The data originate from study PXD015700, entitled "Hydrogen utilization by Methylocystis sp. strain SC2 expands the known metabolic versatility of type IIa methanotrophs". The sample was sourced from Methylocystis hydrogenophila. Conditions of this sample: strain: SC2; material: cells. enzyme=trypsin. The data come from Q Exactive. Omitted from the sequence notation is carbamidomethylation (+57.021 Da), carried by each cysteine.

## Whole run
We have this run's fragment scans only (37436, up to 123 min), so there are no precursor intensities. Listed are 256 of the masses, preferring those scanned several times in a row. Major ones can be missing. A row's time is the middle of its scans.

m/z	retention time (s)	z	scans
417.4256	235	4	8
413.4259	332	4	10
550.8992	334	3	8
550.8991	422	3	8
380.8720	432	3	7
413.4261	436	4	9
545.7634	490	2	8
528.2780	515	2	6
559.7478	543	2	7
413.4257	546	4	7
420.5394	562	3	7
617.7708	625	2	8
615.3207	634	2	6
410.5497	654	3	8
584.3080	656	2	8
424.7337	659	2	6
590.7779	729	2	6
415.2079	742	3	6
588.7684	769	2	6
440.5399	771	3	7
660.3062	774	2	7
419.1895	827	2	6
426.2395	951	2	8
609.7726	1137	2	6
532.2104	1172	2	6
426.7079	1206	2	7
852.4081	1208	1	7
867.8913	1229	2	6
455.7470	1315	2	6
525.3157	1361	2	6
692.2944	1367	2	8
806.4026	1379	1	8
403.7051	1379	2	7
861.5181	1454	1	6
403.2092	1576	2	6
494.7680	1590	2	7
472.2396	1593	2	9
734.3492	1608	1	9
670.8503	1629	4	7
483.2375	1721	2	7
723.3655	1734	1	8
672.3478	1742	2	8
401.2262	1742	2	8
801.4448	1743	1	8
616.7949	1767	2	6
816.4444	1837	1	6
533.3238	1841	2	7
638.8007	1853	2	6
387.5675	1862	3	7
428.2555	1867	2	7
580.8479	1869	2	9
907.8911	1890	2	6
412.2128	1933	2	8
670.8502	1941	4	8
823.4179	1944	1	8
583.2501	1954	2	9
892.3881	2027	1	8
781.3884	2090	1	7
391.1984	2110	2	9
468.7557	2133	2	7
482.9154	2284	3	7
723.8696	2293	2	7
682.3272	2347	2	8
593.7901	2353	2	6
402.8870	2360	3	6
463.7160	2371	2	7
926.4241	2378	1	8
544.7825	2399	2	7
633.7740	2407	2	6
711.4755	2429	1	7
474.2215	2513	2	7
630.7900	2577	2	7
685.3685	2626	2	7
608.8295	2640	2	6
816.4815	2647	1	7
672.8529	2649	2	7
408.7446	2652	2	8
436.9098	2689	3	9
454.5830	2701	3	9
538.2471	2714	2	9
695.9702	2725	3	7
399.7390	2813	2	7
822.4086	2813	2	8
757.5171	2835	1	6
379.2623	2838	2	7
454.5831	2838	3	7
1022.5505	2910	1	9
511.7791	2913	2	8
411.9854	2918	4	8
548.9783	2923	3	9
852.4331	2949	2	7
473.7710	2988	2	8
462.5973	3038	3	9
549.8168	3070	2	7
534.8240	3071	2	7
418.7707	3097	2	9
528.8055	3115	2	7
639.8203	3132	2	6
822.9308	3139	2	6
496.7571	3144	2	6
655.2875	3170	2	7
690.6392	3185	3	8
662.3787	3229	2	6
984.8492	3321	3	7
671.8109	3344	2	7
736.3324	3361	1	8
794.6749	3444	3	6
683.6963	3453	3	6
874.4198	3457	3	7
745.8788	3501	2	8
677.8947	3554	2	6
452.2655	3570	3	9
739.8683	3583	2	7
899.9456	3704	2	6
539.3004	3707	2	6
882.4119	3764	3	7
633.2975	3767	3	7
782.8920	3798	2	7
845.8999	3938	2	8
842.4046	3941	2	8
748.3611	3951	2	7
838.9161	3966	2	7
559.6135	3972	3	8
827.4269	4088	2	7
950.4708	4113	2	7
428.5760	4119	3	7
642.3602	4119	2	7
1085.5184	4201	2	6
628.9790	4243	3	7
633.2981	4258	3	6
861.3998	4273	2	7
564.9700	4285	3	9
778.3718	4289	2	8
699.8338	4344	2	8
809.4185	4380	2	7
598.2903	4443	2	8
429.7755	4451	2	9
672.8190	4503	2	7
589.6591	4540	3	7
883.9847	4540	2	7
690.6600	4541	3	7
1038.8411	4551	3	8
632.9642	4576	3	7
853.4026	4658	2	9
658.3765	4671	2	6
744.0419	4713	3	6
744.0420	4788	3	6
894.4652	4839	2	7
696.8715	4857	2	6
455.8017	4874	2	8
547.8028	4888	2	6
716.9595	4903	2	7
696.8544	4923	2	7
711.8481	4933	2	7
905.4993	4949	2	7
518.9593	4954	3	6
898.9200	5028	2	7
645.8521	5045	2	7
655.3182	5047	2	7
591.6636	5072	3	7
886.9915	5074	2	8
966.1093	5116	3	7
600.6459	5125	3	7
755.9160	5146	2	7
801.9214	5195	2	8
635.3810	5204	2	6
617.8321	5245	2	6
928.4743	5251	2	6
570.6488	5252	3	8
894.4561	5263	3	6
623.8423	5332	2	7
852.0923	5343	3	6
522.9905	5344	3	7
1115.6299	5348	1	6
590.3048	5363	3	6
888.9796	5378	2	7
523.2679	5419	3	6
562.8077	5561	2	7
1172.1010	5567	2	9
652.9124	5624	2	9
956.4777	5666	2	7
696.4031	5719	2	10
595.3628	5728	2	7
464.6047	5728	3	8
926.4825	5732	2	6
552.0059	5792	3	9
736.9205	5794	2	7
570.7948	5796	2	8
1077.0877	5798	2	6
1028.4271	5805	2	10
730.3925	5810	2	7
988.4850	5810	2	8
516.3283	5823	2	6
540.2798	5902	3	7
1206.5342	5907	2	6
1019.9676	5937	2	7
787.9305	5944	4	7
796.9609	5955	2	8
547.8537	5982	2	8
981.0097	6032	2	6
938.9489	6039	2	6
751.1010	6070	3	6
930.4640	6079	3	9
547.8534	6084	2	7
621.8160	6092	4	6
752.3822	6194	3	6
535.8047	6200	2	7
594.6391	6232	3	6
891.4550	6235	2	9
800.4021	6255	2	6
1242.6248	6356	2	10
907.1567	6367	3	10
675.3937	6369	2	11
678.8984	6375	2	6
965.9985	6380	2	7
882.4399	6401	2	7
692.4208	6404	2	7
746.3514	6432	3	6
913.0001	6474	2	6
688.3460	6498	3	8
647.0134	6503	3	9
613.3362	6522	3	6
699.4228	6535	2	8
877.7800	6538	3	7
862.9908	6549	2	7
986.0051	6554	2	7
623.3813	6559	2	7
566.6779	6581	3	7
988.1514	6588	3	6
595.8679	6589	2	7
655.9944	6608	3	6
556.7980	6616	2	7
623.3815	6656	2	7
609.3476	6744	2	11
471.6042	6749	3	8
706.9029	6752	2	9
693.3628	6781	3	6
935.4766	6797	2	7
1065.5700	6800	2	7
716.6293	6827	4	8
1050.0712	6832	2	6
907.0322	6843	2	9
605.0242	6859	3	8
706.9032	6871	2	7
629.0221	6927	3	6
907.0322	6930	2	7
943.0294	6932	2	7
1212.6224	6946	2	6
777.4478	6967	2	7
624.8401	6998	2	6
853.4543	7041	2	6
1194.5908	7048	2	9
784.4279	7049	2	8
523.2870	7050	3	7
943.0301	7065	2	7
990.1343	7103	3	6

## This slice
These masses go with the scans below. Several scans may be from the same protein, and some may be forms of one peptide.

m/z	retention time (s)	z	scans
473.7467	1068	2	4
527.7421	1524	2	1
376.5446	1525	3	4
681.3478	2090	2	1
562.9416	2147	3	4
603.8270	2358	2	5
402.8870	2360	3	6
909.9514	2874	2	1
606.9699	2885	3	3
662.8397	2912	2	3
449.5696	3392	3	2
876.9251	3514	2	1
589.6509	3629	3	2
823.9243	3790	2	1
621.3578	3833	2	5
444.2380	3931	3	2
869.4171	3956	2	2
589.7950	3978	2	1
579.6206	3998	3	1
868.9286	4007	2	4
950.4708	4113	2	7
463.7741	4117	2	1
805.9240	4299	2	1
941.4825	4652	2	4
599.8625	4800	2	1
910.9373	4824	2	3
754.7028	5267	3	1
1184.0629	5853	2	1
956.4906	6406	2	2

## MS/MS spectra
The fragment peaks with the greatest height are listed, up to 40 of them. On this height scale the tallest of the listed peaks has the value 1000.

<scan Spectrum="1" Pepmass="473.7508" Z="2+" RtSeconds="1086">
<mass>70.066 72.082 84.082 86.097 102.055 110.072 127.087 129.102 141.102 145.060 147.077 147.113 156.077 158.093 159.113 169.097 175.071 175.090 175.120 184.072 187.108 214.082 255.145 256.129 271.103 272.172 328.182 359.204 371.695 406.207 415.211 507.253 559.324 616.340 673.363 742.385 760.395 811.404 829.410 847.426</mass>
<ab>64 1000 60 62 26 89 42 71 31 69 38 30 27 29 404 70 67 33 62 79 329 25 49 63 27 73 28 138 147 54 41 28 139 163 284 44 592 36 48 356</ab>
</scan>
Putative peptide: VSSGGSLSPR
Conf.: firm, 99%
Ion assignments: 72.082 = imm. V | 760.395 = y8 | 159.113 = a2 | 847.426 = y9 | 187.108 = b2 | 673.363 = y7 | 616.340 = y6 | 371.695 = y8-H2O^2 | 559.324 = y5 | 359.204 = y3 | 272.172 = y2 | 169.097 = b2-H2O | 145.060 = internal SG | 175.071 = internal SS | 70.066 = imm. P | 256.129 = b3-H2O | 175.120 = y1 | 86.097 = imm. L/I | 255.145 = y2-NH3 | 829.410 = y9-H2O | 742.385 = y8-H2O | 415.211 = y9-H2O^2 | 147.077 = internal SS-CO | 158.093 = y1-NH3 | 328.182 = y7-H2O^2

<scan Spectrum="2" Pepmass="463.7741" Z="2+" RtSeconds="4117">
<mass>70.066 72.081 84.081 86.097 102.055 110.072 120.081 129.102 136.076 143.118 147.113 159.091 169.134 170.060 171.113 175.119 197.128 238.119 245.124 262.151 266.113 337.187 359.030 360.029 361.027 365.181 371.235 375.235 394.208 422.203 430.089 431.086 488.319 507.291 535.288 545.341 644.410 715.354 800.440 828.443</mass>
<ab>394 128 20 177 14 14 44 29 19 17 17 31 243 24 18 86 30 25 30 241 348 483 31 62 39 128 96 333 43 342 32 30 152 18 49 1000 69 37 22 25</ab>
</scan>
Putative peptide: QGPVGLISR
Conf.: firm, 99%
Ion assignments: 545.341 = y5 | 70.066 = imm. P | 266.113 = b3-NH3 | 422.203 = b5-NH3 | 375.235 = y3 | 169.134 = internal PV-CO | 262.151 = y2 | 86.097 = imm. L/I | 488.319 = y4 | 365.181 = b4-NH3 | 72.081 = imm. V | 371.235 = y7^2 | 175.119 = y1 | 644.410 = y6 | 535.288 = b6-NH3 | 245.124 = y2-NH3 | 197.128 = internal PV | 171.113 = internal GL | 143.118 = internal GL-CO

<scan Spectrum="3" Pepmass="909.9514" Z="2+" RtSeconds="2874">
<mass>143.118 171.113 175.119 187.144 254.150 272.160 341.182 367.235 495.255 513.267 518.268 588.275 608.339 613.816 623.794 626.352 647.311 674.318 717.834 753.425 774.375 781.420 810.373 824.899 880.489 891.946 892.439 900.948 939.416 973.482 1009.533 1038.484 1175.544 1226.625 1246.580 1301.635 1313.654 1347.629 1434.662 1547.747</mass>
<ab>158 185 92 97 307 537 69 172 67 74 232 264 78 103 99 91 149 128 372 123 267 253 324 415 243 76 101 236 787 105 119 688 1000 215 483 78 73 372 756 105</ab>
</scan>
Putative peptide: GITISTAHVEYETQNR
Conf.: firm, 99%
Ion assignments: 1175.544 = y9 | 939.416 = y7 | 1434.662 = y12 | 1038.484 = y8 | 272.160 = b3 | 1246.580 = y10 | 824.899 = y14^2 | 1347.629 = y11 | 717.834 = y12^2 | 810.373 = y6 | 254.150 = b3-H2O | 774.375 = y13^2 | 588.275 = y9^2 | 781.420 = b8 | 880.489 = b9 | 900.948 = precursor-H2O^2 | 518.268 = y4 | 171.113 = b2 | 367.235 = b4-H2O | 143.118 = a2 | 647.311 = y5 | 674.318 = y11^2 | 753.425 = a8 | 1009.533 = b10 | 1547.747 = y13 | 623.794 = y10^2 | 175.119 = y1 | 626.352 = b7-H2O | 1301.635 = b12

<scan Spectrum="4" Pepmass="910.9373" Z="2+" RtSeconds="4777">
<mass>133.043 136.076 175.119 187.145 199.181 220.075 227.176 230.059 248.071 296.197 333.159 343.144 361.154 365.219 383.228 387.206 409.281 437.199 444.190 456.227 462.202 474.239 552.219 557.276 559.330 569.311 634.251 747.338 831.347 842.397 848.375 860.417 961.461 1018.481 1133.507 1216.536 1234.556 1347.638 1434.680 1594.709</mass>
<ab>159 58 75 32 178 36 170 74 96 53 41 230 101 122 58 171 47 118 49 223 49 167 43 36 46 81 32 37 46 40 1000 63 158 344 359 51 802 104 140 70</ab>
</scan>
Putative peptide: LICSITDGIPAQDMMR
Conf.: firm, 99%
Ion assignments: 848.375 = y7 | 1234.556 = y11 | 1133.507 = y10 | 1018.481 = y9 | 343.144 = internal ICS-H2O | 456.227 = b4-H2O | 199.181 = a2 | 387.206 = b3 | 227.176 = b2 | 474.239 = b4 | 133.043 = imm. C(cam) | 961.461 = y8 | 1434.680 = y13 | 437.199 = y3 | 1347.638 = y12 | 361.154 = internal ICS | 248.071 = internal CS | 569.311 = b5-H2O | 175.119 = y1 | 230.059 = internal CS-H2O | 1594.709 = y14 | 860.417 = b8 | 1216.536 = y11-H2O | 462.202 = internal CSIT | 831.347 = y7-NH3 | 220.075 = internal CS-CO

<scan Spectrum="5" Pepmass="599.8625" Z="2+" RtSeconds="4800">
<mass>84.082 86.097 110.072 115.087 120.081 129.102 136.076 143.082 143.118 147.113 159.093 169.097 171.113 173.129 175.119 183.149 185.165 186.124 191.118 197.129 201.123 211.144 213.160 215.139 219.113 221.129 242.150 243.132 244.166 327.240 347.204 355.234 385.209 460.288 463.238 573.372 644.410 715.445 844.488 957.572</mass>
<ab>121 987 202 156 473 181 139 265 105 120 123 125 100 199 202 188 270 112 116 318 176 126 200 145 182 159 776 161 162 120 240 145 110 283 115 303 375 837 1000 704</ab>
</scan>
Putative peptide: AAVLEAAILATR
Conf.: firm, 99%
Ion assignments: 844.488 = y8 | 86.097 = imm. L/I | 715.445 = y7 | 242.150 = b3 | 957.572 = y9 | 644.410 = y6 | 573.372 = y5 | 460.288 = y4 | 185.165 = internal VL-CO | 143.082 = b2 | 347.204 = y3 | 175.119 = y1 | 213.160 = internal VL | 243.132 = internal LE | 115.087 = a2 | 355.234 = b4 | 215.139 = internal LE-CO | 327.240 = a4 | 385.209 = internal LEAA | 143.118 = internal AV-CO | 171.113 = internal AV

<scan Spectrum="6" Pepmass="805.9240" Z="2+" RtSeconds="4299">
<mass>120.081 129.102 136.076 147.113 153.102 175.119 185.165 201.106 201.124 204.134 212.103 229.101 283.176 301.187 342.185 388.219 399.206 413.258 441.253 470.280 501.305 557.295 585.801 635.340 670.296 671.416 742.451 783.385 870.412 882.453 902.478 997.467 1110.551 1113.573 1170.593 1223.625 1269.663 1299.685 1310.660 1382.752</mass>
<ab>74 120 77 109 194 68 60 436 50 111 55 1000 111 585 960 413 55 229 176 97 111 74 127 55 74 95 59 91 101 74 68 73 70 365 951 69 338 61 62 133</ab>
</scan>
Putative peptide: PMLVGPNCAGIISPGK
Conf.: firm, 99%
Ion assignments: 229.101 = b2 | 342.185 = b3 | 1170.593 = y12 | 301.187 = y3 | 201.106 = a2 | 388.219 = y4 | 1113.573 = y11 | 1269.663 = y13 | 413.258 = a4 | 441.253 = b4 | 1382.752 = y14 | 585.801 = y12^2 | 129.102 = y1-H2O | 501.305 = y5 | 204.134 = y2 | 283.176 = y3-H2O | 147.113 = y1 | 557.295 = y11^2 | 997.467 = b10 | 1110.551 = b11 | 1223.625 = b12 | 902.478 = y9 | 1310.660 = b13 | 742.451 = y8 | 635.340 = y13^2 | 212.103 = internal PN | 201.124 = internal IS

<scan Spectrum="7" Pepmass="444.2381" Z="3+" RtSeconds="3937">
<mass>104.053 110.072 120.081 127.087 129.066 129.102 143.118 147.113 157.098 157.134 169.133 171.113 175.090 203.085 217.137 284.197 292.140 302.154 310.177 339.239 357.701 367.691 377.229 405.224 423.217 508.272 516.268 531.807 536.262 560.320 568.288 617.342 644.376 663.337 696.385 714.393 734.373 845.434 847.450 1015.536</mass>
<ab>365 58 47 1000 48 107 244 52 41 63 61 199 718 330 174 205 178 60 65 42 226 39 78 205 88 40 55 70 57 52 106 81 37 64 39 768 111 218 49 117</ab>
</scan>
Putative peptide: AMLGIMPGHIYK
Conf.: firm, 99%
Ion assignments: 714.393 = y6 | 175.090 = a2 | 104.053 = imm. M | 203.085 = b2 | 143.118 = internal LG-CO | 357.701 = y6^2 | 845.434 = y7 | 284.197 = internal LGI | 405.224 = internal PGHI | 171.113 = internal LG | 292.140 = internal PGH | 1015.536 = y9 | 129.102 = y1-H2O | 568.288 = internal PGHIY | 423.217 = y7^2 | 617.342 = y5 | 310.177 = y2 | 302.154 = internal MLG | 110.072 = imm. H | 147.113 = y1 | 560.320 = y4 | 508.272 = y9^2

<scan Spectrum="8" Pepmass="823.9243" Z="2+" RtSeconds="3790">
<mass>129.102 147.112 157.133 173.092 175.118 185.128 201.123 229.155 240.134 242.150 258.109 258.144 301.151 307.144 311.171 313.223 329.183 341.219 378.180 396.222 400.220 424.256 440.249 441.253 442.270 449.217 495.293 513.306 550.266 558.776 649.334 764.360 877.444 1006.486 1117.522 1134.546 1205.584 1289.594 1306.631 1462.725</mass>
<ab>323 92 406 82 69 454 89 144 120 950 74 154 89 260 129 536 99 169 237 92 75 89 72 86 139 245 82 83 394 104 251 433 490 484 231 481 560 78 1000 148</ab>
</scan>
Putative peptide: ALGVTAQEIDVTAACK
Conf.: firm, 99%
Ion assignments: 1306.631 = y12 | 242.150 = b3 | 1205.584 = y11 | 313.223 = a4 | 877.444 = y8 | 1006.486 = y9 | 1134.546 = y10 | 185.128 = b2 | 764.360 = y7 | 157.133 = a2 | 550.266 = y5 | 129.102 = y1-H2O | 307.144 = y2 | 649.334 = y6 | 449.217 = y4 | 378.180 = y3 | 1117.522 = y10-NH3 | 341.219 = b4 | 258.144 = internal GVT | 1462.725 = y14 | 442.270 = b5 | 240.134 = internal GVT-H2O | 558.776 = y10-H2O^2 | 329.183 = internal GVTA | 147.112 = y1 | 301.151 = internal TAQ | 424.256 = b5-H2O | 201.123 = internal VT | 513.306 = b6 | 495.293 = b6-H2O | 173.092 = internal TA | 1289.594 = y12-NH3 | 400.220 = internal VTAQ | 258.109 = internal QE

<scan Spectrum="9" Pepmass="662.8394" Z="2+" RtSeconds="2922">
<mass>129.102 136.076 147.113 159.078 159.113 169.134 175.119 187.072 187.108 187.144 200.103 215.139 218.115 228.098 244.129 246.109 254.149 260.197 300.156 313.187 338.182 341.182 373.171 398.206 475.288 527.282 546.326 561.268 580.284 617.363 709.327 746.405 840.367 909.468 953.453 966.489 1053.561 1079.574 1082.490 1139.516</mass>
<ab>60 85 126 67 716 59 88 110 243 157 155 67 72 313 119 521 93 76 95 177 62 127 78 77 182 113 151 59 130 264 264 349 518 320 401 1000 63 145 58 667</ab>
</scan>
Putative peptide: SGTLGYEAASQLK
Conf.: firm, 99%
Ion assignments: 966.489 = y9 | 246.109 = b3 | 746.405 = y7 | 909.468 = y8 | 228.098 = b3-H2O | 617.363 = y6 | 475.288 = y4 | 187.144 = internal TL-CO | 546.326 = y5 | 1079.574 = y10 | 341.182 = b4-H2O | 147.113 = y1 | 136.076 = imm. Y | 398.206 = b5-H2O | 260.197 = y2 | 218.115 = a3 | 215.139 = internal TL | 159.078 = internal GT | 129.102 = y1-H2O | 561.268 = b6-H2O
Probable second peptide in the scan: SVGELMENQYR, 2+, precursor 663.31. Ions: 175.119 = y1 | 187.108 = b2 | 244.129 = b3 | 338.182 = y2 | 373.171 = b4 | 580.284 = y4 | 709.327 = y5 | 840.367 = y6 | 953.453 = y7 | 1082.490 = y8 | 1139.516 = y9

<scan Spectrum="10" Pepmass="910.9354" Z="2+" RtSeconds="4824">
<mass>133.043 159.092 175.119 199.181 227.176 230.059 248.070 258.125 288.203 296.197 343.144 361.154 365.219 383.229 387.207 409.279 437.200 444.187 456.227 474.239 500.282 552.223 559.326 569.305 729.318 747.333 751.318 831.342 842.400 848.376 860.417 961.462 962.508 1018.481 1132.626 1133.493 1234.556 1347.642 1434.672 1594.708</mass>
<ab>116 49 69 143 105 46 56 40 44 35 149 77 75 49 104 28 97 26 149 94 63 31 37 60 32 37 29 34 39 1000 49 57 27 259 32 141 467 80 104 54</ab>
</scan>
The same precursor as scan 4. Recurring here: scan 4's y3, y7, y8, y9, y11, y12, y13 and y14.
Putative peptide: LICSITDGIPAQDMMR
Conf.: firm, 99%
Ion assignments: 848.376 = y7 | 1234.556 = y11 | 1018.481 = y9 | 456.227 = b4-H2O | 343.144 = internal ICS-H2O | 199.181 = a2 | 133.043 = imm. C(cam) | 227.176 = b2 | 1434.672 = y13 | 387.207 = b3 | 437.200 = y3 | 474.239 = b4 | 1347.642 = y12 | 361.154 = internal ICS | 175.119 = y1 | 961.462 = y8 | 248.070 = internal CS | 1594.708 = y14 | 860.417 = b8 | 230.059 = internal CS-H2O | 842.400 = b8-H2O | 831.342 = y7-NH3 | 552.223 = y4 | 751.318 = y6

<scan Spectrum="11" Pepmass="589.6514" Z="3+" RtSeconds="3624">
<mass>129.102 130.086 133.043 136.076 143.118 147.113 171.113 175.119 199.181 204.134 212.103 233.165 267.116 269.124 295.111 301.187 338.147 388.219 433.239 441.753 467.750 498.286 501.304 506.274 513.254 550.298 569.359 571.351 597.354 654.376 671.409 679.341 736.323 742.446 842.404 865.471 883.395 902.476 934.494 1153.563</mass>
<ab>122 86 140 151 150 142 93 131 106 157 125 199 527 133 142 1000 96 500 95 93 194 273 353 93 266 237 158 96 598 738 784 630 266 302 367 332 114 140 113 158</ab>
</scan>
Relative to scan 6, the neutral mass is about 156.10 Da heavier. The peaks in common include scan 6's y1, y2, y3, y4, y5, y8 and y9. Shifted by that mass: that scan's b3 to 498.286 (b4 here), b4 to 597.354 (b5 here), b10 to 1153.563 (b11 here).
Putative peptide: RPMLVGPNCAGIISPGK
Conf.: firm, 99%
Ion assignments: 301.187 = y3 | 671.409 = y7 | 654.376 = b6 | 597.354 = b5 | 388.219 = y4 | 501.304 = y5 | 865.471 = b8 | 742.446 = y8 | 498.286 = b4 | 513.254 = b9^2 | 1153.563 = b11 | 569.359 = a5 | 204.134 = y2 | 143.118 = internal GI-CO | 147.113 = y1 | 902.476 = y9 | 133.043 = imm. C(cam) | 269.124 = internal GPN | 212.103 = internal PN | 129.102 = y1-H2O | 433.239 = b8^2 | 171.113 = internal GI | 130.086 = y1-NH3

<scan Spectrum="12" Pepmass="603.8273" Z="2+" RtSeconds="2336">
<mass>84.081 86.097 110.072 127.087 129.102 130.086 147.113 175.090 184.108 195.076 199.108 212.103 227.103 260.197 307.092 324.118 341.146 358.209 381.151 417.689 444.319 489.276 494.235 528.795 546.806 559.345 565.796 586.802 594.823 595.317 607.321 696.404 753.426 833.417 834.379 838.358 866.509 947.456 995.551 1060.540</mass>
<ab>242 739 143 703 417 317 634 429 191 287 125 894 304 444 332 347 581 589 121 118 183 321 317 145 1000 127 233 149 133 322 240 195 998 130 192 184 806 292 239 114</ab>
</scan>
Putative peptide: NPEIGHDAILK
Conf.: firm, 99%
Ion assignments: 546.806 = y10^2 | 753.426 = y7 | 212.103 = b2 | 866.509 = y8 | 86.097 = imm. L/I | 147.113 = y1 | 341.146 = b3 | 260.197 = y2 | 129.102 = y1-H2O | 324.118 = b3-NH3 | 595.317 = precursor-NH3^2 | 489.276 = y9-H2O^2 | 130.086 = y1-NH3 | 227.103 = internal PE | 947.456 = b9 | 195.076 = b2-NH3 | 84.081 = imm. K-NH3 | 995.551 = y9 | 696.404 = y6 | 834.379 = b8 | 184.108 = a2 | 444.319 = y4 | 110.072 = imm. H | 594.823 = precursor-H2O^2 | 559.345 = y5 | 199.108 = internal PE-CO | 381.151 = internal GHDA | 417.689 = b8^2 | 1060.540 = b10

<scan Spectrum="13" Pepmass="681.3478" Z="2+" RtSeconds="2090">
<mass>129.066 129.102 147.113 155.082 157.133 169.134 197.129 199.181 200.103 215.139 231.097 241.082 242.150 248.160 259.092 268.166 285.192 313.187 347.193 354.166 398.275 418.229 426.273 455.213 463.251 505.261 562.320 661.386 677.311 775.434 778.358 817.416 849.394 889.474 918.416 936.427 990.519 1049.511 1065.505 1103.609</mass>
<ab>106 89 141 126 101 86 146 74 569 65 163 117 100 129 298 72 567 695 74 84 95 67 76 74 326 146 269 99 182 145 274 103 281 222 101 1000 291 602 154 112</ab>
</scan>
Putative peptide: AGAIISATGDSAAEK
Conf.: firm, 99%
Ion assignments: 936.427 = y10 | 313.187 = b4 | 1049.511 = y11 | 200.103 = b3 | 285.192 = a4 | 849.394 = y9 | 778.358 = y8 | 677.311 = y7 | 505.261 = y5 | 147.113 = y1 | 129.066 = b2 | 918.416 = y10-H2O | 242.150 = internal GAI | 398.275 = a5 | 129.102 = y1-H2O | 426.273 = b5 | 347.193 = y3 | 418.229 = y4

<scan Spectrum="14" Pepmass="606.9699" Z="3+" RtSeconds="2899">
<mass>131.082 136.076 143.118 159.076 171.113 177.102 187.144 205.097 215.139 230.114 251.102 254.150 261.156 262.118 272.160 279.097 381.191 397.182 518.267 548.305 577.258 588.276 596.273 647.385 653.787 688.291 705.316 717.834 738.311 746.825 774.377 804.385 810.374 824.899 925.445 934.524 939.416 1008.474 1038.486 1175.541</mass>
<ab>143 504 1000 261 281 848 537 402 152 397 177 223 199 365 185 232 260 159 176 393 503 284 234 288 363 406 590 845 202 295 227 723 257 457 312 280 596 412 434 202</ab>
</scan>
The same neutral mass as scan 3, in a different charge state and at about the same time. The peaks in common include that scan's y6, y7, y8, y9, y9^2, y12^2, y13^2 and y14^2.
Putative peptide: GITISTAHVEYETQNR
Conf.: firm, 99%
Ion assignments: 143.118 = a2 | 717.834 = y12^2 | 939.416 = y7 | 136.076 = imm. Y | 824.899 = y14^2 | 1038.486 = y8 | 588.276 = y9^2 | 171.113 = b2 | 810.374 = y6 | 774.377 = y13^2 | 254.150 = b3-H2O | 1175.541 = y9 | 272.160 = b3 | 518.267 = y4 | 397.182 = y6-NH3^2
Probable second peptide in the scan: GFGFVQSNDGGK, 2+, precursor 606.78. Ions: 205.097 = b2 | 261.156 = y3 | 262.118 = b3 | 577.258 = y6 | 705.316 = y7 | 804.385 = y8 | 1008.474 = y10

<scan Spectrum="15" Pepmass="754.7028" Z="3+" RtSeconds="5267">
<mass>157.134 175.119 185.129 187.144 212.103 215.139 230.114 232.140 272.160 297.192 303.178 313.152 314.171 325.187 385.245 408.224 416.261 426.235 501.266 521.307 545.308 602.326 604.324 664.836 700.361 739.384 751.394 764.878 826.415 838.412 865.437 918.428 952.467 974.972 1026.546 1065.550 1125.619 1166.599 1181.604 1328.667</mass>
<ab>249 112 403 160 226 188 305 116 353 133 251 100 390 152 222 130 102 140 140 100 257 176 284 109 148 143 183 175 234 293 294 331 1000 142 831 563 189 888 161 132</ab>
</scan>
Putative peptide: LAELCFEAFNIQSHGLEQR
Conf.: firm, 99%
Ion assignments: 185.129 = b2 | 314.171 = b3 | 918.428 = y15^2 | 838.412 = y14^2 | 545.308 = y4 | 303.178 = y2 | 157.134 = a2 | 826.415 = y7 | 602.326 = y5 | 764.878 = y13^2 | 1181.604 = y10 | 700.361 = y12^2 | 739.384 = y6 | 974.972 = y16^2 | 1328.667 = y11 | 175.119 = y1 | 664.836 = y11^2
Probable second peptide in the scan: GATITLSNFGMIAGR, 2+, precursor 754.90. Ions: 230.114 = b3 | 232.140 = y2 | 416.261 = y4 | 604.324 = y6 | 751.394 = y7 | 865.437 = y8 | 952.467 = y9 | 1065.550 = y10 | 1166.599 = y11

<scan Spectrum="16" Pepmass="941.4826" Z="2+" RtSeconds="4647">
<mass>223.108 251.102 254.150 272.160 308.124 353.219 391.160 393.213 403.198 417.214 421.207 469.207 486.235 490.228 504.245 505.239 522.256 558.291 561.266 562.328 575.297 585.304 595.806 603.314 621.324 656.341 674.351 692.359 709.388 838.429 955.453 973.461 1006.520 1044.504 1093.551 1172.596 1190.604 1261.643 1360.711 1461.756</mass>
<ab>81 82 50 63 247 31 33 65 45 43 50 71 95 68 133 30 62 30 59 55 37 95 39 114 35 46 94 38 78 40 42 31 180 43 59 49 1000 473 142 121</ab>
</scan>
Putative peptide: SYGLTVAPSPAEFGSTVAK
Conf.: firm, 99%
Ion assignments: 1190.604 = y12 | 1261.643 = y13 | 308.124 = b3 | 1006.520 = y10 | 1360.711 = y14 | 504.245 = b5-H2O | 1461.756 = y15 | 603.314 = b6-H2O | 674.351 = b7-H2O | 251.102 = b2 | 223.108 = a2 | 709.388 = y7 | 393.213 = a4 | 272.160 = internal GLT | 522.256 = b5 | 1093.551 = y11 | 421.207 = b4 | 254.150 = internal GLT-H2O | 1172.596 = y12-H2O | 403.198 = b4-H2O | 838.429 = y8 | 595.806 = y12^2 | 692.359 = b7 | 621.324 = b6

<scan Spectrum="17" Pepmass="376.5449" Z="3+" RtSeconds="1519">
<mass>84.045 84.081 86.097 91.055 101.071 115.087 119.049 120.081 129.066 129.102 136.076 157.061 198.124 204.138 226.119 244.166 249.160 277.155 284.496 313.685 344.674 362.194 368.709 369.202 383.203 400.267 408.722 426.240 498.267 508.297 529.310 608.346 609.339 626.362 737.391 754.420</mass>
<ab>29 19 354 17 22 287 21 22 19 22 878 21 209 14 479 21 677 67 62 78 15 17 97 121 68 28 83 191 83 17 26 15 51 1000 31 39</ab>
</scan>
Putative peptide: YIPQPERPK
Conf.: firm, 99%
Ion assignments: 626.362 = y5 | 136.076 = imm. Y | 249.160 = a2 | 226.119 = internal PQ | 86.097 = imm. L/I | 198.124 = internal PQ-CO | 426.240 = y7^2 | 369.202 = y6-NH3^2 | 368.709 = y6-H2O^2 | 313.685 = y5^2 | 383.203 = internal PER | 277.155 = b2 | 284.496 = y7^3 | 609.339 = y5-NH3 | 754.420 = y6 | 737.391 = y6-NH3 | 84.045 = imm. E-H2O | 400.267 = y3 | 529.310 = y4 | 101.071 = imm. Q | 129.102 = y1-H2O | 244.166 = y2 | 84.081 = imm. K-NH3 | 608.346 = y5-H2O

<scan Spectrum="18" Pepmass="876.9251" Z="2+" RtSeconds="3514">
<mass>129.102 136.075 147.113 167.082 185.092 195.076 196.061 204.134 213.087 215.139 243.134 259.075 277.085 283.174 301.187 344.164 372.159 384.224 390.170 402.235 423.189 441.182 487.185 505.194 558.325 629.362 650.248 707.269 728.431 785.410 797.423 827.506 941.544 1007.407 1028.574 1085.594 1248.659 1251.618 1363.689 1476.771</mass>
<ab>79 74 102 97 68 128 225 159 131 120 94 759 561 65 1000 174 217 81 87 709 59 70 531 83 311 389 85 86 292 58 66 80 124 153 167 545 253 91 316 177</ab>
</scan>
Putative peptide: EM(ox)IDYGSNVVAGVTPGK
Conf.: firm, 99%
Ion assignments: 301.187 = y3 | 259.075 = b2-H2O | 402.235 = y4 | 277.085 = b2 | 1085.594 = y12 | 487.185 = b4-H2O | 629.362 = y7 | 1363.689 = y14 | 558.325 = y6 | 728.431 = y8 | 1248.659 = y13 | 372.159 = b3-H2O | 1476.771 = y15 | 1028.574 = y11 | 204.134 = y2 | 1007.407 = b9-H2O | 213.087 = b2-CH4SO | 941.544 = y10 | 147.113 = y1 | 390.170 = b3 | 707.269 = b6-H2O | 650.248 = b5-H2O | 505.194 = b4 | 384.224 = y4-H2O | 827.506 = y9 | 129.102 = y1-H2O | 136.075 = imm. Y | 283.174 = y3-H2O

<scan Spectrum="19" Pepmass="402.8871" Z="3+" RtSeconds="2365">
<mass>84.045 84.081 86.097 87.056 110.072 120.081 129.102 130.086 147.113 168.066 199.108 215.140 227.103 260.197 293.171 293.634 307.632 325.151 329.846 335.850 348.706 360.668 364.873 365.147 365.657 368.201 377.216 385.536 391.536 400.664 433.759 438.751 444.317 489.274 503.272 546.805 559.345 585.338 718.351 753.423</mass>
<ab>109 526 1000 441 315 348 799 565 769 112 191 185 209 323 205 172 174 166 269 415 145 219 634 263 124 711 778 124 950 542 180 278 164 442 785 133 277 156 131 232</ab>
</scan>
Same neutral mass as scan 12, at another charge and at about the same time. Shared peaks include that scan's y1, y2, y4, y5, y7 and y10^2.
Putative peptide: NPEIGHDAILK
Conf.: firm, 99%
Ion assignments: 86.097 = imm. L/I | 129.102 = y1-H2O | 377.216 = y7^2 | 147.113 = y1 | 364.873 = y10^3 | 130.086 = y1-NH3 | 84.081 = imm. K-NH3 | 489.274 = y9-H2O^2 | 87.056 = a1 | 260.197 = y2 | 110.072 = imm. H | 559.345 = y5 | 753.423 = y7 | 433.759 = y8^2 | 444.317 = y4 | 348.706 = y6^2 | 546.805 = y10^2 | 84.045 = imm. E-H2O

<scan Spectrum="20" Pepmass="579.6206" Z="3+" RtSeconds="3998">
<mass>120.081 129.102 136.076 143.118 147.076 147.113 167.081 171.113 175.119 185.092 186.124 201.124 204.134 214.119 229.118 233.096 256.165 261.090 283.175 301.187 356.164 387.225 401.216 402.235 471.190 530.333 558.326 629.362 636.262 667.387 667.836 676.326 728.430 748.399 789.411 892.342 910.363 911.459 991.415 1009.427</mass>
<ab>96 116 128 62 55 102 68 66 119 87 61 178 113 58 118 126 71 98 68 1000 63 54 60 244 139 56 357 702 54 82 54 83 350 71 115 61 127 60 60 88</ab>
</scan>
Relative to scan 18, the neutral mass is about 16.00 Da lighter. Recurring here: that scan's y1, y2, y3, y4, y6, y7 and y8. Moved by the same mass: that scan's b2 to 261.090.
Putative peptide: EMIDYGSNVVAGVTPGK
Conf.: firm, 99%
Ion assignments: 301.187 = y3 | 629.362 = y7 | 558.326 = y6 | 728.430 = y8 | 402.235 = y4 | 201.124 = internal VT | 471.190 = b4-H2O | 136.076 = imm. Y | 910.363 = b8 | 233.096 = a2 | 229.118 = internal ID | 129.102 = y1-H2O | 204.134 = y2 | 147.113 = y1 | 261.090 = b2 | 1009.427 = b9 | 283.175 = y3-H2O | 171.113 = internal VA | 356.164 = b3-H2O | 143.118 = internal VA-CO | 186.124 = y2-H2O | 991.415 = b9-H2O | 214.119 = internal NV

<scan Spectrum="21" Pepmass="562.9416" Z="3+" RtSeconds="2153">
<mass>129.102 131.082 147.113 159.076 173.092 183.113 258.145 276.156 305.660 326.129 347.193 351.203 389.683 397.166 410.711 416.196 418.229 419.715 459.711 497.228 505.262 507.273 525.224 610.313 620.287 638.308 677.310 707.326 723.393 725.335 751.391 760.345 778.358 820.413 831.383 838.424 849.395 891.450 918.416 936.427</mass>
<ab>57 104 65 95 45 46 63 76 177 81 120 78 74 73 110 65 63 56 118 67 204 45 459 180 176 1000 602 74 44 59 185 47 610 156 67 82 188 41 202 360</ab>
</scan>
Compared with scan 13, this peptide measures about 325.12 Da heavier. Recurring here: scan 13's y1, y3, y4, y5, y7, y8, y9 and y10. Moved by the same mass: scan 13's b3 to 525.224 (b6 here), b4 to 638.308 (b7 here), b5 to 751.391 (b8 here).
Putative peptide: MGHAGAIISATGDSAAEK
Conf.: firm, 99%
Ion assignments: 638.308 = b7 | 778.358 = y8 | 677.310 = y7 | 525.224 = b6 | 936.427 = y10 | 505.262 = y5 | 918.416 = y10-H2O | 849.395 = y9 | 751.391 = b8 | 610.313 = a7 | 620.287 = y6 | 820.413 = b9-H2O | 347.193 = y3 | 459.711 = y10-H2O^2 | 410.711 = b9-H2O^2 | 131.082 = internal SA-CO | 159.076 = internal SA | 838.424 = b9 | 326.129 = b3 | 276.156 = y2 | 389.683 = y8^2 | 397.166 = b4 | 497.228 = a6 | 831.383 = y9-H2O | 147.113 = y1 | 416.196 = y9-H2O^2 | 258.145 = y2-H2O | 418.229 = y4 | 129.102 = y1-H2O | 419.715 = b9^2 | 760.345 = y8-H2O | 173.092 = internal AT | 723.393 = a8 | 891.450 = b10-H2O

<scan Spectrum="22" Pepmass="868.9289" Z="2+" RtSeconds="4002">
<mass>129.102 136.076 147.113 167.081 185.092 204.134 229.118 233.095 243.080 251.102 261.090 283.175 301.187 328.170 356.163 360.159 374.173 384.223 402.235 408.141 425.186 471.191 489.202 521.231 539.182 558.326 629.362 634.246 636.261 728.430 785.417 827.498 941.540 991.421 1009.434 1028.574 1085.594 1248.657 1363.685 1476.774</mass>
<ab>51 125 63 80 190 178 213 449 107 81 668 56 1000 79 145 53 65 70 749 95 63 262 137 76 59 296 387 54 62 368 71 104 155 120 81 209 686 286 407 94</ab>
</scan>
Same neutral mass as scan 20, in a different charge state and at about the same time. The peaks in common include scan 20's b9, y1, y2, y3, y4, y6, y7 and y8.
Putative peptide: EMIDYGSNVVAGVTPGK
Conf.: firm, 99%
Ion assignments: 301.187 = y3 | 402.235 = y4 | 1085.594 = y12 | 261.090 = b2 | 233.095 = a2 | 1363.685 = y14 | 629.362 = y7 | 728.430 = y8 | 558.326 = y6 | 1248.657 = y13 | 471.191 = b4-H2O | 229.118 = internal ID | 1028.574 = y11 | 204.134 = y2 | 941.540 = y10 | 356.163 = b3-H2O | 489.202 = b4 | 136.076 = imm. Y | 991.421 = b9-H2O | 243.080 = b2-H2O | 827.498 = y9 | 1476.774 = y15 | 1009.434 = b9 | 384.223 = y4-H2O | 374.173 = b3 | 147.113 = y1 | 283.175 = y3-H2O | 360.159 = internal MID | 129.102 = y1-H2O

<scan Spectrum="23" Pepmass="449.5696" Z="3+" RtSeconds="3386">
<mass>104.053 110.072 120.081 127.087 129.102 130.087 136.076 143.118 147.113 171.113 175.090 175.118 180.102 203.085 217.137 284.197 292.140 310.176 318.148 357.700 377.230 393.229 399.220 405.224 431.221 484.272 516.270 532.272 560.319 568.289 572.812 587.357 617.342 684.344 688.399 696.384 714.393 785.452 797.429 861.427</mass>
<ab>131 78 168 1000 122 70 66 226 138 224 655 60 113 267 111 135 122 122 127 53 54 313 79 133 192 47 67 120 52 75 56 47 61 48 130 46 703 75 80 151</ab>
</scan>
Relative to scan 7, the neutral mass is about 15.99 Da heavier. Recurring here: that scan's b2, y1, y2, y4, y5, y6 and y6^2. Moved by the same mass, divided by the ion's charge: scan 7's y7 to 861.427, y7^2 to 431.221, y9^2 to 516.270.
Putative peptide: AMLGIM(ox)PGHIYK
Conf.: firm, 99%
Ion assignments: 714.393 = y6 | 175.090 = a2 | 203.085 = b2 | 143.118 = internal LG-CO | 171.113 = internal LG | 431.221 = y7^2 | 861.427 = y7 | 147.113 = y1 | 284.197 = internal LGI | 405.224 = internal PGHI | 104.053 = imm. M | 318.148 = internal GIM(ox) | 310.176 = y2 | 129.102 = y1-H2O | 292.140 = internal PGH | 797.429 = y7-CH4SO | 399.220 = y7-CH4SO^2 | 110.072 = imm. H | 568.289 = internal PGHIY | 130.087 = y1-NH3 | 516.270 = y9^2 | 136.076 = imm. Y | 617.342 = y5 | 572.812 = y10^2 | 357.700 = y6^2 | 560.319 = y4 | 484.272 = y9-CH4SO^2

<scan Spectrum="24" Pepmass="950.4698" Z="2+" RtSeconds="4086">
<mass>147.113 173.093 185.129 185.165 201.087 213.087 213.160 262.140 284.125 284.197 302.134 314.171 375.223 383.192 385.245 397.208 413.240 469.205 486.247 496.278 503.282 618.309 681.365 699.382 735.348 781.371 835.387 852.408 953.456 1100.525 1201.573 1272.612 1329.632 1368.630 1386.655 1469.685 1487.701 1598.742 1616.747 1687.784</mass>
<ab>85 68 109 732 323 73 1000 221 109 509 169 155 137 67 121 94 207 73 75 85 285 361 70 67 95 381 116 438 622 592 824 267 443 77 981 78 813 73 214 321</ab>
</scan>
Putative peptide: VLAETGGATFTAYDQIDK
Conf.: firm, 99%
Ion assignments: 213.160 = b2 | 1386.655 = y13 | 1201.573 = y10 | 1487.701 = y14 | 185.165 = a2 | 953.456 = y8 | 1100.525 = y9 | 284.197 = b3 | 1329.632 = y12 | 852.408 = y7 | 781.371 = y6 | 618.309 = y5 | 201.087 = internal AE | 1687.784 = y16 | 503.282 = y4 | 1272.612 = y11 | 262.140 = y2 | 1616.747 = y15 | 413.240 = b4 | 302.134 = internal AET | 314.171 = internal LAE | 375.223 = y3 | 385.245 = a4 | 835.387 = y7-NH3 | 284.125 = internal AET-H2O | 185.129 = internal LA | 735.348 = y14-H2O^2 | 496.278 = b5-H2O | 147.113 = y1 | 1469.685 = y14-H2O | 1598.742 = y15-H2O | 173.093 = internal AT

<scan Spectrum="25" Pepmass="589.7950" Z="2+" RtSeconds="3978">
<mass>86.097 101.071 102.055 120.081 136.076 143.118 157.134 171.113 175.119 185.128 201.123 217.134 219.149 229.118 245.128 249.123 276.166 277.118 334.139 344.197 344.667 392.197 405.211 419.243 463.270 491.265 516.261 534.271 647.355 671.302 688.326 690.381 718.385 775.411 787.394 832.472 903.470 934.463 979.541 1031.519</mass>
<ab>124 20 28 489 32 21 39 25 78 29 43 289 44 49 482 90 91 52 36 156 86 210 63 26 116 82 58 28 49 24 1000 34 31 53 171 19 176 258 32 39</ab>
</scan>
Putative peptide: FPFVPADETR
Conf.: firm, 99%
Ion assignments: 688.326 = y6 | 120.081 = imm. F | 245.128 = b2 | 217.134 = a2 | 934.463 = y8 | 392.197 = b3 | 787.394 = y7 | 344.197 = internal PFV | 463.270 = a4 | 276.166 = y2 | 344.667 = y6^2 | 491.265 = b4 | 175.119 = y1 | 405.211 = y3 | 516.261 = y9^2 | 1031.519 = y9 | 102.055 = imm. E | 671.302 = y6-NH3
Probable second peptide in the scan: FEGAQLDIMR, 2+, precursor 590.29. Ions: 277.118 = b2 | 334.139 = b3 | 419.243 = y3 | 534.271 = y4 | 647.355 = y5 | 775.411 = y6 | 903.470 = y8

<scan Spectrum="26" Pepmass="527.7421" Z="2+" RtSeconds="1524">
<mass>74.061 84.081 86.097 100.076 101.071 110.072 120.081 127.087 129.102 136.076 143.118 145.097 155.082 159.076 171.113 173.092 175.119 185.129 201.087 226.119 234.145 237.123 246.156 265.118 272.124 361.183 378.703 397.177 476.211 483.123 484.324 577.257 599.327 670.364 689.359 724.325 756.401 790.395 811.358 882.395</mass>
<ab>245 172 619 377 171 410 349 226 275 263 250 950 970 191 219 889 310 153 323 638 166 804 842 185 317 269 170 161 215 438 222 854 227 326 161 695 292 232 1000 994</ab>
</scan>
Putative peptide: ATASFTDDAR
Conf.: firm, 99%
Ion assignments: 811.358 = y7 | 882.395 = y8 | 155.082 = b2-H2O | 145.097 = a2 | 173.092 = b2 | 577.257 = y5 | 246.156 = y2 | 724.325 = y6 | 226.119 = b3-H2O | 120.081 = imm. F | 175.119 = y1 | 361.183 = y3 | 74.061 = imm. T | 476.211 = y4 | 159.076 = internal AS | 397.177 = y7-H2O^2

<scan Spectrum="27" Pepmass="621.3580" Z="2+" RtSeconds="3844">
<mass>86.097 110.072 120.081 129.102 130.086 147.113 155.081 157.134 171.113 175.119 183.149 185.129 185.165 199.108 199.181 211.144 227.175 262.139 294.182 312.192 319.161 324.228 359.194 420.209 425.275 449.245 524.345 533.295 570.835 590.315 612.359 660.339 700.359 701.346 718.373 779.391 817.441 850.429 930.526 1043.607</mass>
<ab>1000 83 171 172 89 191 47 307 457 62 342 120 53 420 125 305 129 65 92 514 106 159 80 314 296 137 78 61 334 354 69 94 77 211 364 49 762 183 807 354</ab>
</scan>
Putative peptide: TPILVQGITGDK
Conf.: firm, 99%
Ion assignments: 86.097 = imm. L/I | 930.526 = y9 | 817.441 = y8 | 312.192 = b3 | 171.113 = a2 | 199.108 = b2 | 718.373 = y7 | 590.315 = y6 | 1043.607 = y10 | 183.149 = internal PI-CO | 570.835 = y11^2 | 420.209 = y4 | 211.144 = internal PI | 425.275 = b4 | 701.346 = y7-NH3 | 147.113 = y1 | 129.102 = y1-H2O | 324.228 = internal PIL | 227.175 = internal IL | 199.181 = internal IL-CO | 319.161 = y3 | 294.182 = b3-H2O | 130.086 = y1-NH3 | 524.345 = b5 | 700.359 = y7-H2O | 612.359 = precursor-H2O^2 | 262.139 = y2 | 533.295 = y5

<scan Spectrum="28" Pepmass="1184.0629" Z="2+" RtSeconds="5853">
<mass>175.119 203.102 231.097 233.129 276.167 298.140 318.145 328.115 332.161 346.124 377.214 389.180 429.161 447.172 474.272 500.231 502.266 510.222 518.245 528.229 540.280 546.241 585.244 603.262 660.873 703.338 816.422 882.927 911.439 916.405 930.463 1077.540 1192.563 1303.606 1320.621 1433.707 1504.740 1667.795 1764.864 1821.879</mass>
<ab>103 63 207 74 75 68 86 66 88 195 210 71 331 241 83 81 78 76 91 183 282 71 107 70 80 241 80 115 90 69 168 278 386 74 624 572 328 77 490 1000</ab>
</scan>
Putative peptide: TEDTVGPYALQDFNLYYTTR
Conf.: firm, 99%
Ion assignments: 1821.879 = y15 | 1320.621 = y10 | 1433.707 = y11 | 1764.864 = y14 | 1192.563 = y9 | 429.161 = b4-H2O | 1504.740 = y12 | 540.280 = y4 | 1077.540 = y8 | 703.338 = y5 | 447.172 = b4 | 377.214 = y3 | 231.097 = b2 | 346.124 = b3 | 528.229 = b5-H2O | 930.463 = y7 | 882.927 = y14^2 | 585.244 = b6-H2O | 175.119 = y1 | 518.245 = a5 | 911.439 = y15^2 | 332.161 = internal PYA | 318.145 = internal GPY | 816.422 = y6 | 1667.795 = y13 | 276.167 = y2 | 1303.606 = y10-NH3 | 389.180 = internal GPYA | 546.241 = b5 | 603.262 = b6 | 916.405 = b9-H2O | 328.115 = b3-H2O | 203.102 = a2

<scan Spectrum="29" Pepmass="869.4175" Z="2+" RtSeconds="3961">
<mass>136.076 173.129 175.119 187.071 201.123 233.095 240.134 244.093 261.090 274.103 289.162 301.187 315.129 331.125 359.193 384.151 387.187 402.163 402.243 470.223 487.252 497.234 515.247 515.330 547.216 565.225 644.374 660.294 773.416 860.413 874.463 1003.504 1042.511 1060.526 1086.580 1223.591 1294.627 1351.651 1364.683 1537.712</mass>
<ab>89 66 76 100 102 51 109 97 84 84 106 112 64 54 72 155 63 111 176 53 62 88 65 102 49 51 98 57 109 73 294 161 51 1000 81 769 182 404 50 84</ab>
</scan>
Compared with scan 22, this peptide measures about 0.98 Da heavier. The peaks in common include scan 22's b2 and y3. Shifted by that mass: scan 22's y12 to 1086.580, y14 to 1364.683.
Putative peptide: EMIDYGSN(deam)VVAGVTPGK
Conf.: tentative, 55%
Ion assignments: 301.187 = y3 | 136.076 = imm. Y | 261.090 = b2 | 1086.580 = y12 | 860.413 = precursor-H2O^2 | 233.095 = a2 | 1364.683 = y14

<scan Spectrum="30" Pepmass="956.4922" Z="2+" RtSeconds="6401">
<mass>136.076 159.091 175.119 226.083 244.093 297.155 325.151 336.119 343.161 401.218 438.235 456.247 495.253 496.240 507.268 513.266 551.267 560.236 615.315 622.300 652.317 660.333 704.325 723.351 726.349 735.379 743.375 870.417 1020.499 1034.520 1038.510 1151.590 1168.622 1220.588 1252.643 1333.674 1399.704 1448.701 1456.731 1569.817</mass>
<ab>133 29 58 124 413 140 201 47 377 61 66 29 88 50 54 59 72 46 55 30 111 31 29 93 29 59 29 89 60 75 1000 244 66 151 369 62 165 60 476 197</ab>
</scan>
Putative peptide: ENVLGFTLPAFATSESTK
Conf.: firm, 99%
Ion assignments: 1038.510 = y10 | 1456.731 = y14 | 244.093 = b2 | 343.161 = b3 | 1252.643 = y12 | 1151.590 = y11 | 325.151 = b3-H2O | 1569.817 = y15 | 1399.704 = y13 | 226.083 = b2-H2O | 652.317 = y6 | 723.351 = y7 | 870.417 = y8 | 495.253 = b5-H2O | 551.267 = y5 | 438.235 = b4-H2O | 1020.499 = y10-H2O | 513.266 = b5 | 496.240 = b5-NH3 | 660.333 = b6 | 456.247 = b4 | 743.375 = b7-H2O

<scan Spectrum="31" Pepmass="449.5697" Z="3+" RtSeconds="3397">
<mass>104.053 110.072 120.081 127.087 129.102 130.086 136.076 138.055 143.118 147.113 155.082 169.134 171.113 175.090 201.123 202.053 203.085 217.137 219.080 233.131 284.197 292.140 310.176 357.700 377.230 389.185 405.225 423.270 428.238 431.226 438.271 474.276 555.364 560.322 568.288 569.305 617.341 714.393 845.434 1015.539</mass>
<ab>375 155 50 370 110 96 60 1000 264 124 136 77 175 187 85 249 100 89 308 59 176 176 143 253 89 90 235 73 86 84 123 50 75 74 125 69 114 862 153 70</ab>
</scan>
The same precursor as scan 23 and at about the same time. A modification may sit on another residue here, which would move the fragments between the two sites. The peaks in common include that scan's y1, y2, y4, y5, y6 and y6^2.
Putative peptide: AM(ox)LGIMPGHIYK
Conf.: firm, 99%
Ion assignments: 714.393 = y6 | 104.053 = imm. M | 219.080 = b2 | 143.118 = internal LG-CO | 357.700 = y6^2 | 405.225 = internal PGHI | 284.197 = internal LGI | 292.140 = internal PGH | 171.113 = internal LG | 110.072 = imm. H | 845.434 = y7 | 310.176 = y2 | 155.082 = b2-CH4SO | 568.288 = internal PGHIY | 147.113 = y1 | 438.271 = b5-CH4SO | 617.341 = y5 | 129.102 = y1-H2O | 130.086 = y1-NH3 | 389.185 = b4 | 428.238 = precursor-CH4SO^3 | 560.322 = y4 | 1015.539 = y9 | 136.076 = imm. Y

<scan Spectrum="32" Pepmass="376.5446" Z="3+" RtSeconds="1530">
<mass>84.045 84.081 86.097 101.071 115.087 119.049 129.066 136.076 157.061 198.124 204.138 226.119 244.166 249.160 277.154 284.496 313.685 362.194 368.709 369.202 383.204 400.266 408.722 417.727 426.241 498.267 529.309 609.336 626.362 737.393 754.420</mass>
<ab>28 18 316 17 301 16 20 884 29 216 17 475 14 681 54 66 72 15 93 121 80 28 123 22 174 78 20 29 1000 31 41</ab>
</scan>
The same precursor as scan 17 and at about the same time. Shared peaks include scan 17's y2, y3, y4, y5, y5^2, y6, y7^2 and y7^3.
Putative peptide: YIPQPERPK
Conf.: firm, 99%
Ion assignments: 626.362 = y5 | 136.076 = imm. Y | 249.160 = a2 | 226.119 = internal PQ | 86.097 = imm. L/I | 198.124 = internal PQ-CO | 426.241 = y7^2 | 369.202 = y6-NH3^2 | 368.709 = y6-H2O^2 | 383.204 = internal PER | 313.685 = y5^2 | 284.496 = y7^3 | 277.154 = b2 | 754.420 = y6 | 737.393 = y6-NH3 | 609.336 = y5-NH3 | 400.266 = y3 | 84.045 = imm. E-H2O | 417.727 = y7-NH3^2 | 529.309 = y4 | 84.081 = imm. K-NH3 | 101.071 = imm. Q | 244.166 = y2

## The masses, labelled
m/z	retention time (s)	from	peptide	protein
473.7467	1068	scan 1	VSSGGSLSPR	nadE
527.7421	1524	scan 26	ATASFTDDAR	DUF447 family protein (A0ABX6ELB6)
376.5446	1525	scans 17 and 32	YIPQPERPK	Elongation factor Tu (A0A9W6GUG1)
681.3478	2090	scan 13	AGAIISATGDSAAEK	sucD
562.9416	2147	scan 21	MGHAGAIISATGDSAAEK	sucD
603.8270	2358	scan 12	NPEIGHDAILK	Elongation factor Tu (A0A9W6GUG1)
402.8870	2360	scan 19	NPEIGHDAILK	Elongation factor Tu (A0A9W6GUG1)
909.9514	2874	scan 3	GITISTAHVEYETQNR	Elongation factor Tu (A0A9W6GUG1)
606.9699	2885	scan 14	GITISTAHVEYETQNR	Elongation factor Tu (A0A9W6GUG1)
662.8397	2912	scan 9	SGTLGYEAASQLK	sucD
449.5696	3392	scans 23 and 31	AM(ox)LGIMPGHIYK	sucD
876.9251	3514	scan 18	EM(ox)IDYGSNVVAGVTPGK	sucD
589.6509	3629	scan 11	RPMLVGPNCAGIISPGK	sucD
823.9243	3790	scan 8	ALGVTAQEIDVTAACK	nadE
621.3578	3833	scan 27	TPILVQGITGDK	sucD
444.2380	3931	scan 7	AMLGIMPGHIYK	sucD
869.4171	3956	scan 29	EMIDYGSN(deam)VVAGVTPGK (uncertain)	sucD, if the peptide is right
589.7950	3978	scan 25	FPFVPADETR	nadE
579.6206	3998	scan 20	EMIDYGSNVVAGVTPGK	sucD
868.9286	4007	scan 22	EMIDYGSNVVAGVTPGK	sucD
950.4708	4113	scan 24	VLAETGGATFTAYDQIDK	Elongation factor Tu (A0A9W6GUG1)
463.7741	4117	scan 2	QGPVGLISR	sucD
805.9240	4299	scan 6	PMLVGPNCAGIISPGK	sucD
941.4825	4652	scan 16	SYGLTVAPSPAEFGSTVAK	a variant or close relative of sucD
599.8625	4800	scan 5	AAVLEAAILATR	DUF447 family protein (A0ABX6ELB6)
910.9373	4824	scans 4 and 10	LICSITDGIPAQDMMR	sucD
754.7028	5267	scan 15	LAELCFEAFNIQSHGLEQR	nadE
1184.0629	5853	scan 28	TEDTVGPYALQDFNLYYTTR	nadE
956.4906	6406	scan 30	ENVLGFTLPAFATSESTK	nadE

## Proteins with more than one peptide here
- Scans 1, 8, 15, 25, 28 and 30: 6 peptides of Glutamine-dependent NAD(+) synthetase (nadE, A0A3G8M791, Methylocystis rosea). These scans cover residues 329-357, 395-412, 421-436, 558-577 and 646-655 of its 677 residues.
- Scans 2, 4, 6, 7, 9, 10, 11, 13, 16, 18, 20, 21, 22, 23, 27 and 31: 11 peptides of Succinate--CoA ligase [ADP-forming] subunit alpha (sucD, A0A3G8M9D8, Methylocystis rosea) or of its close relatives. Scan 29 may belong here too.
- Scans 3, 12, 14, 17, 19, 24 and 32: 4 peptides of Elongation factor Tu (tuf_1, A0A9W6GUG1, Methylocystis echinoides). These scans cover residues 35-52, 60-75, 183-193 and 201-209 of its 396 residues.
- Scans 5 and 26: 2 peptides of DUF447 family protein (F7D13_12595, A0ABX6ELB6, Methylocystis rosea). These scans cover residues 52-61 and 130-141 of its 193 residues.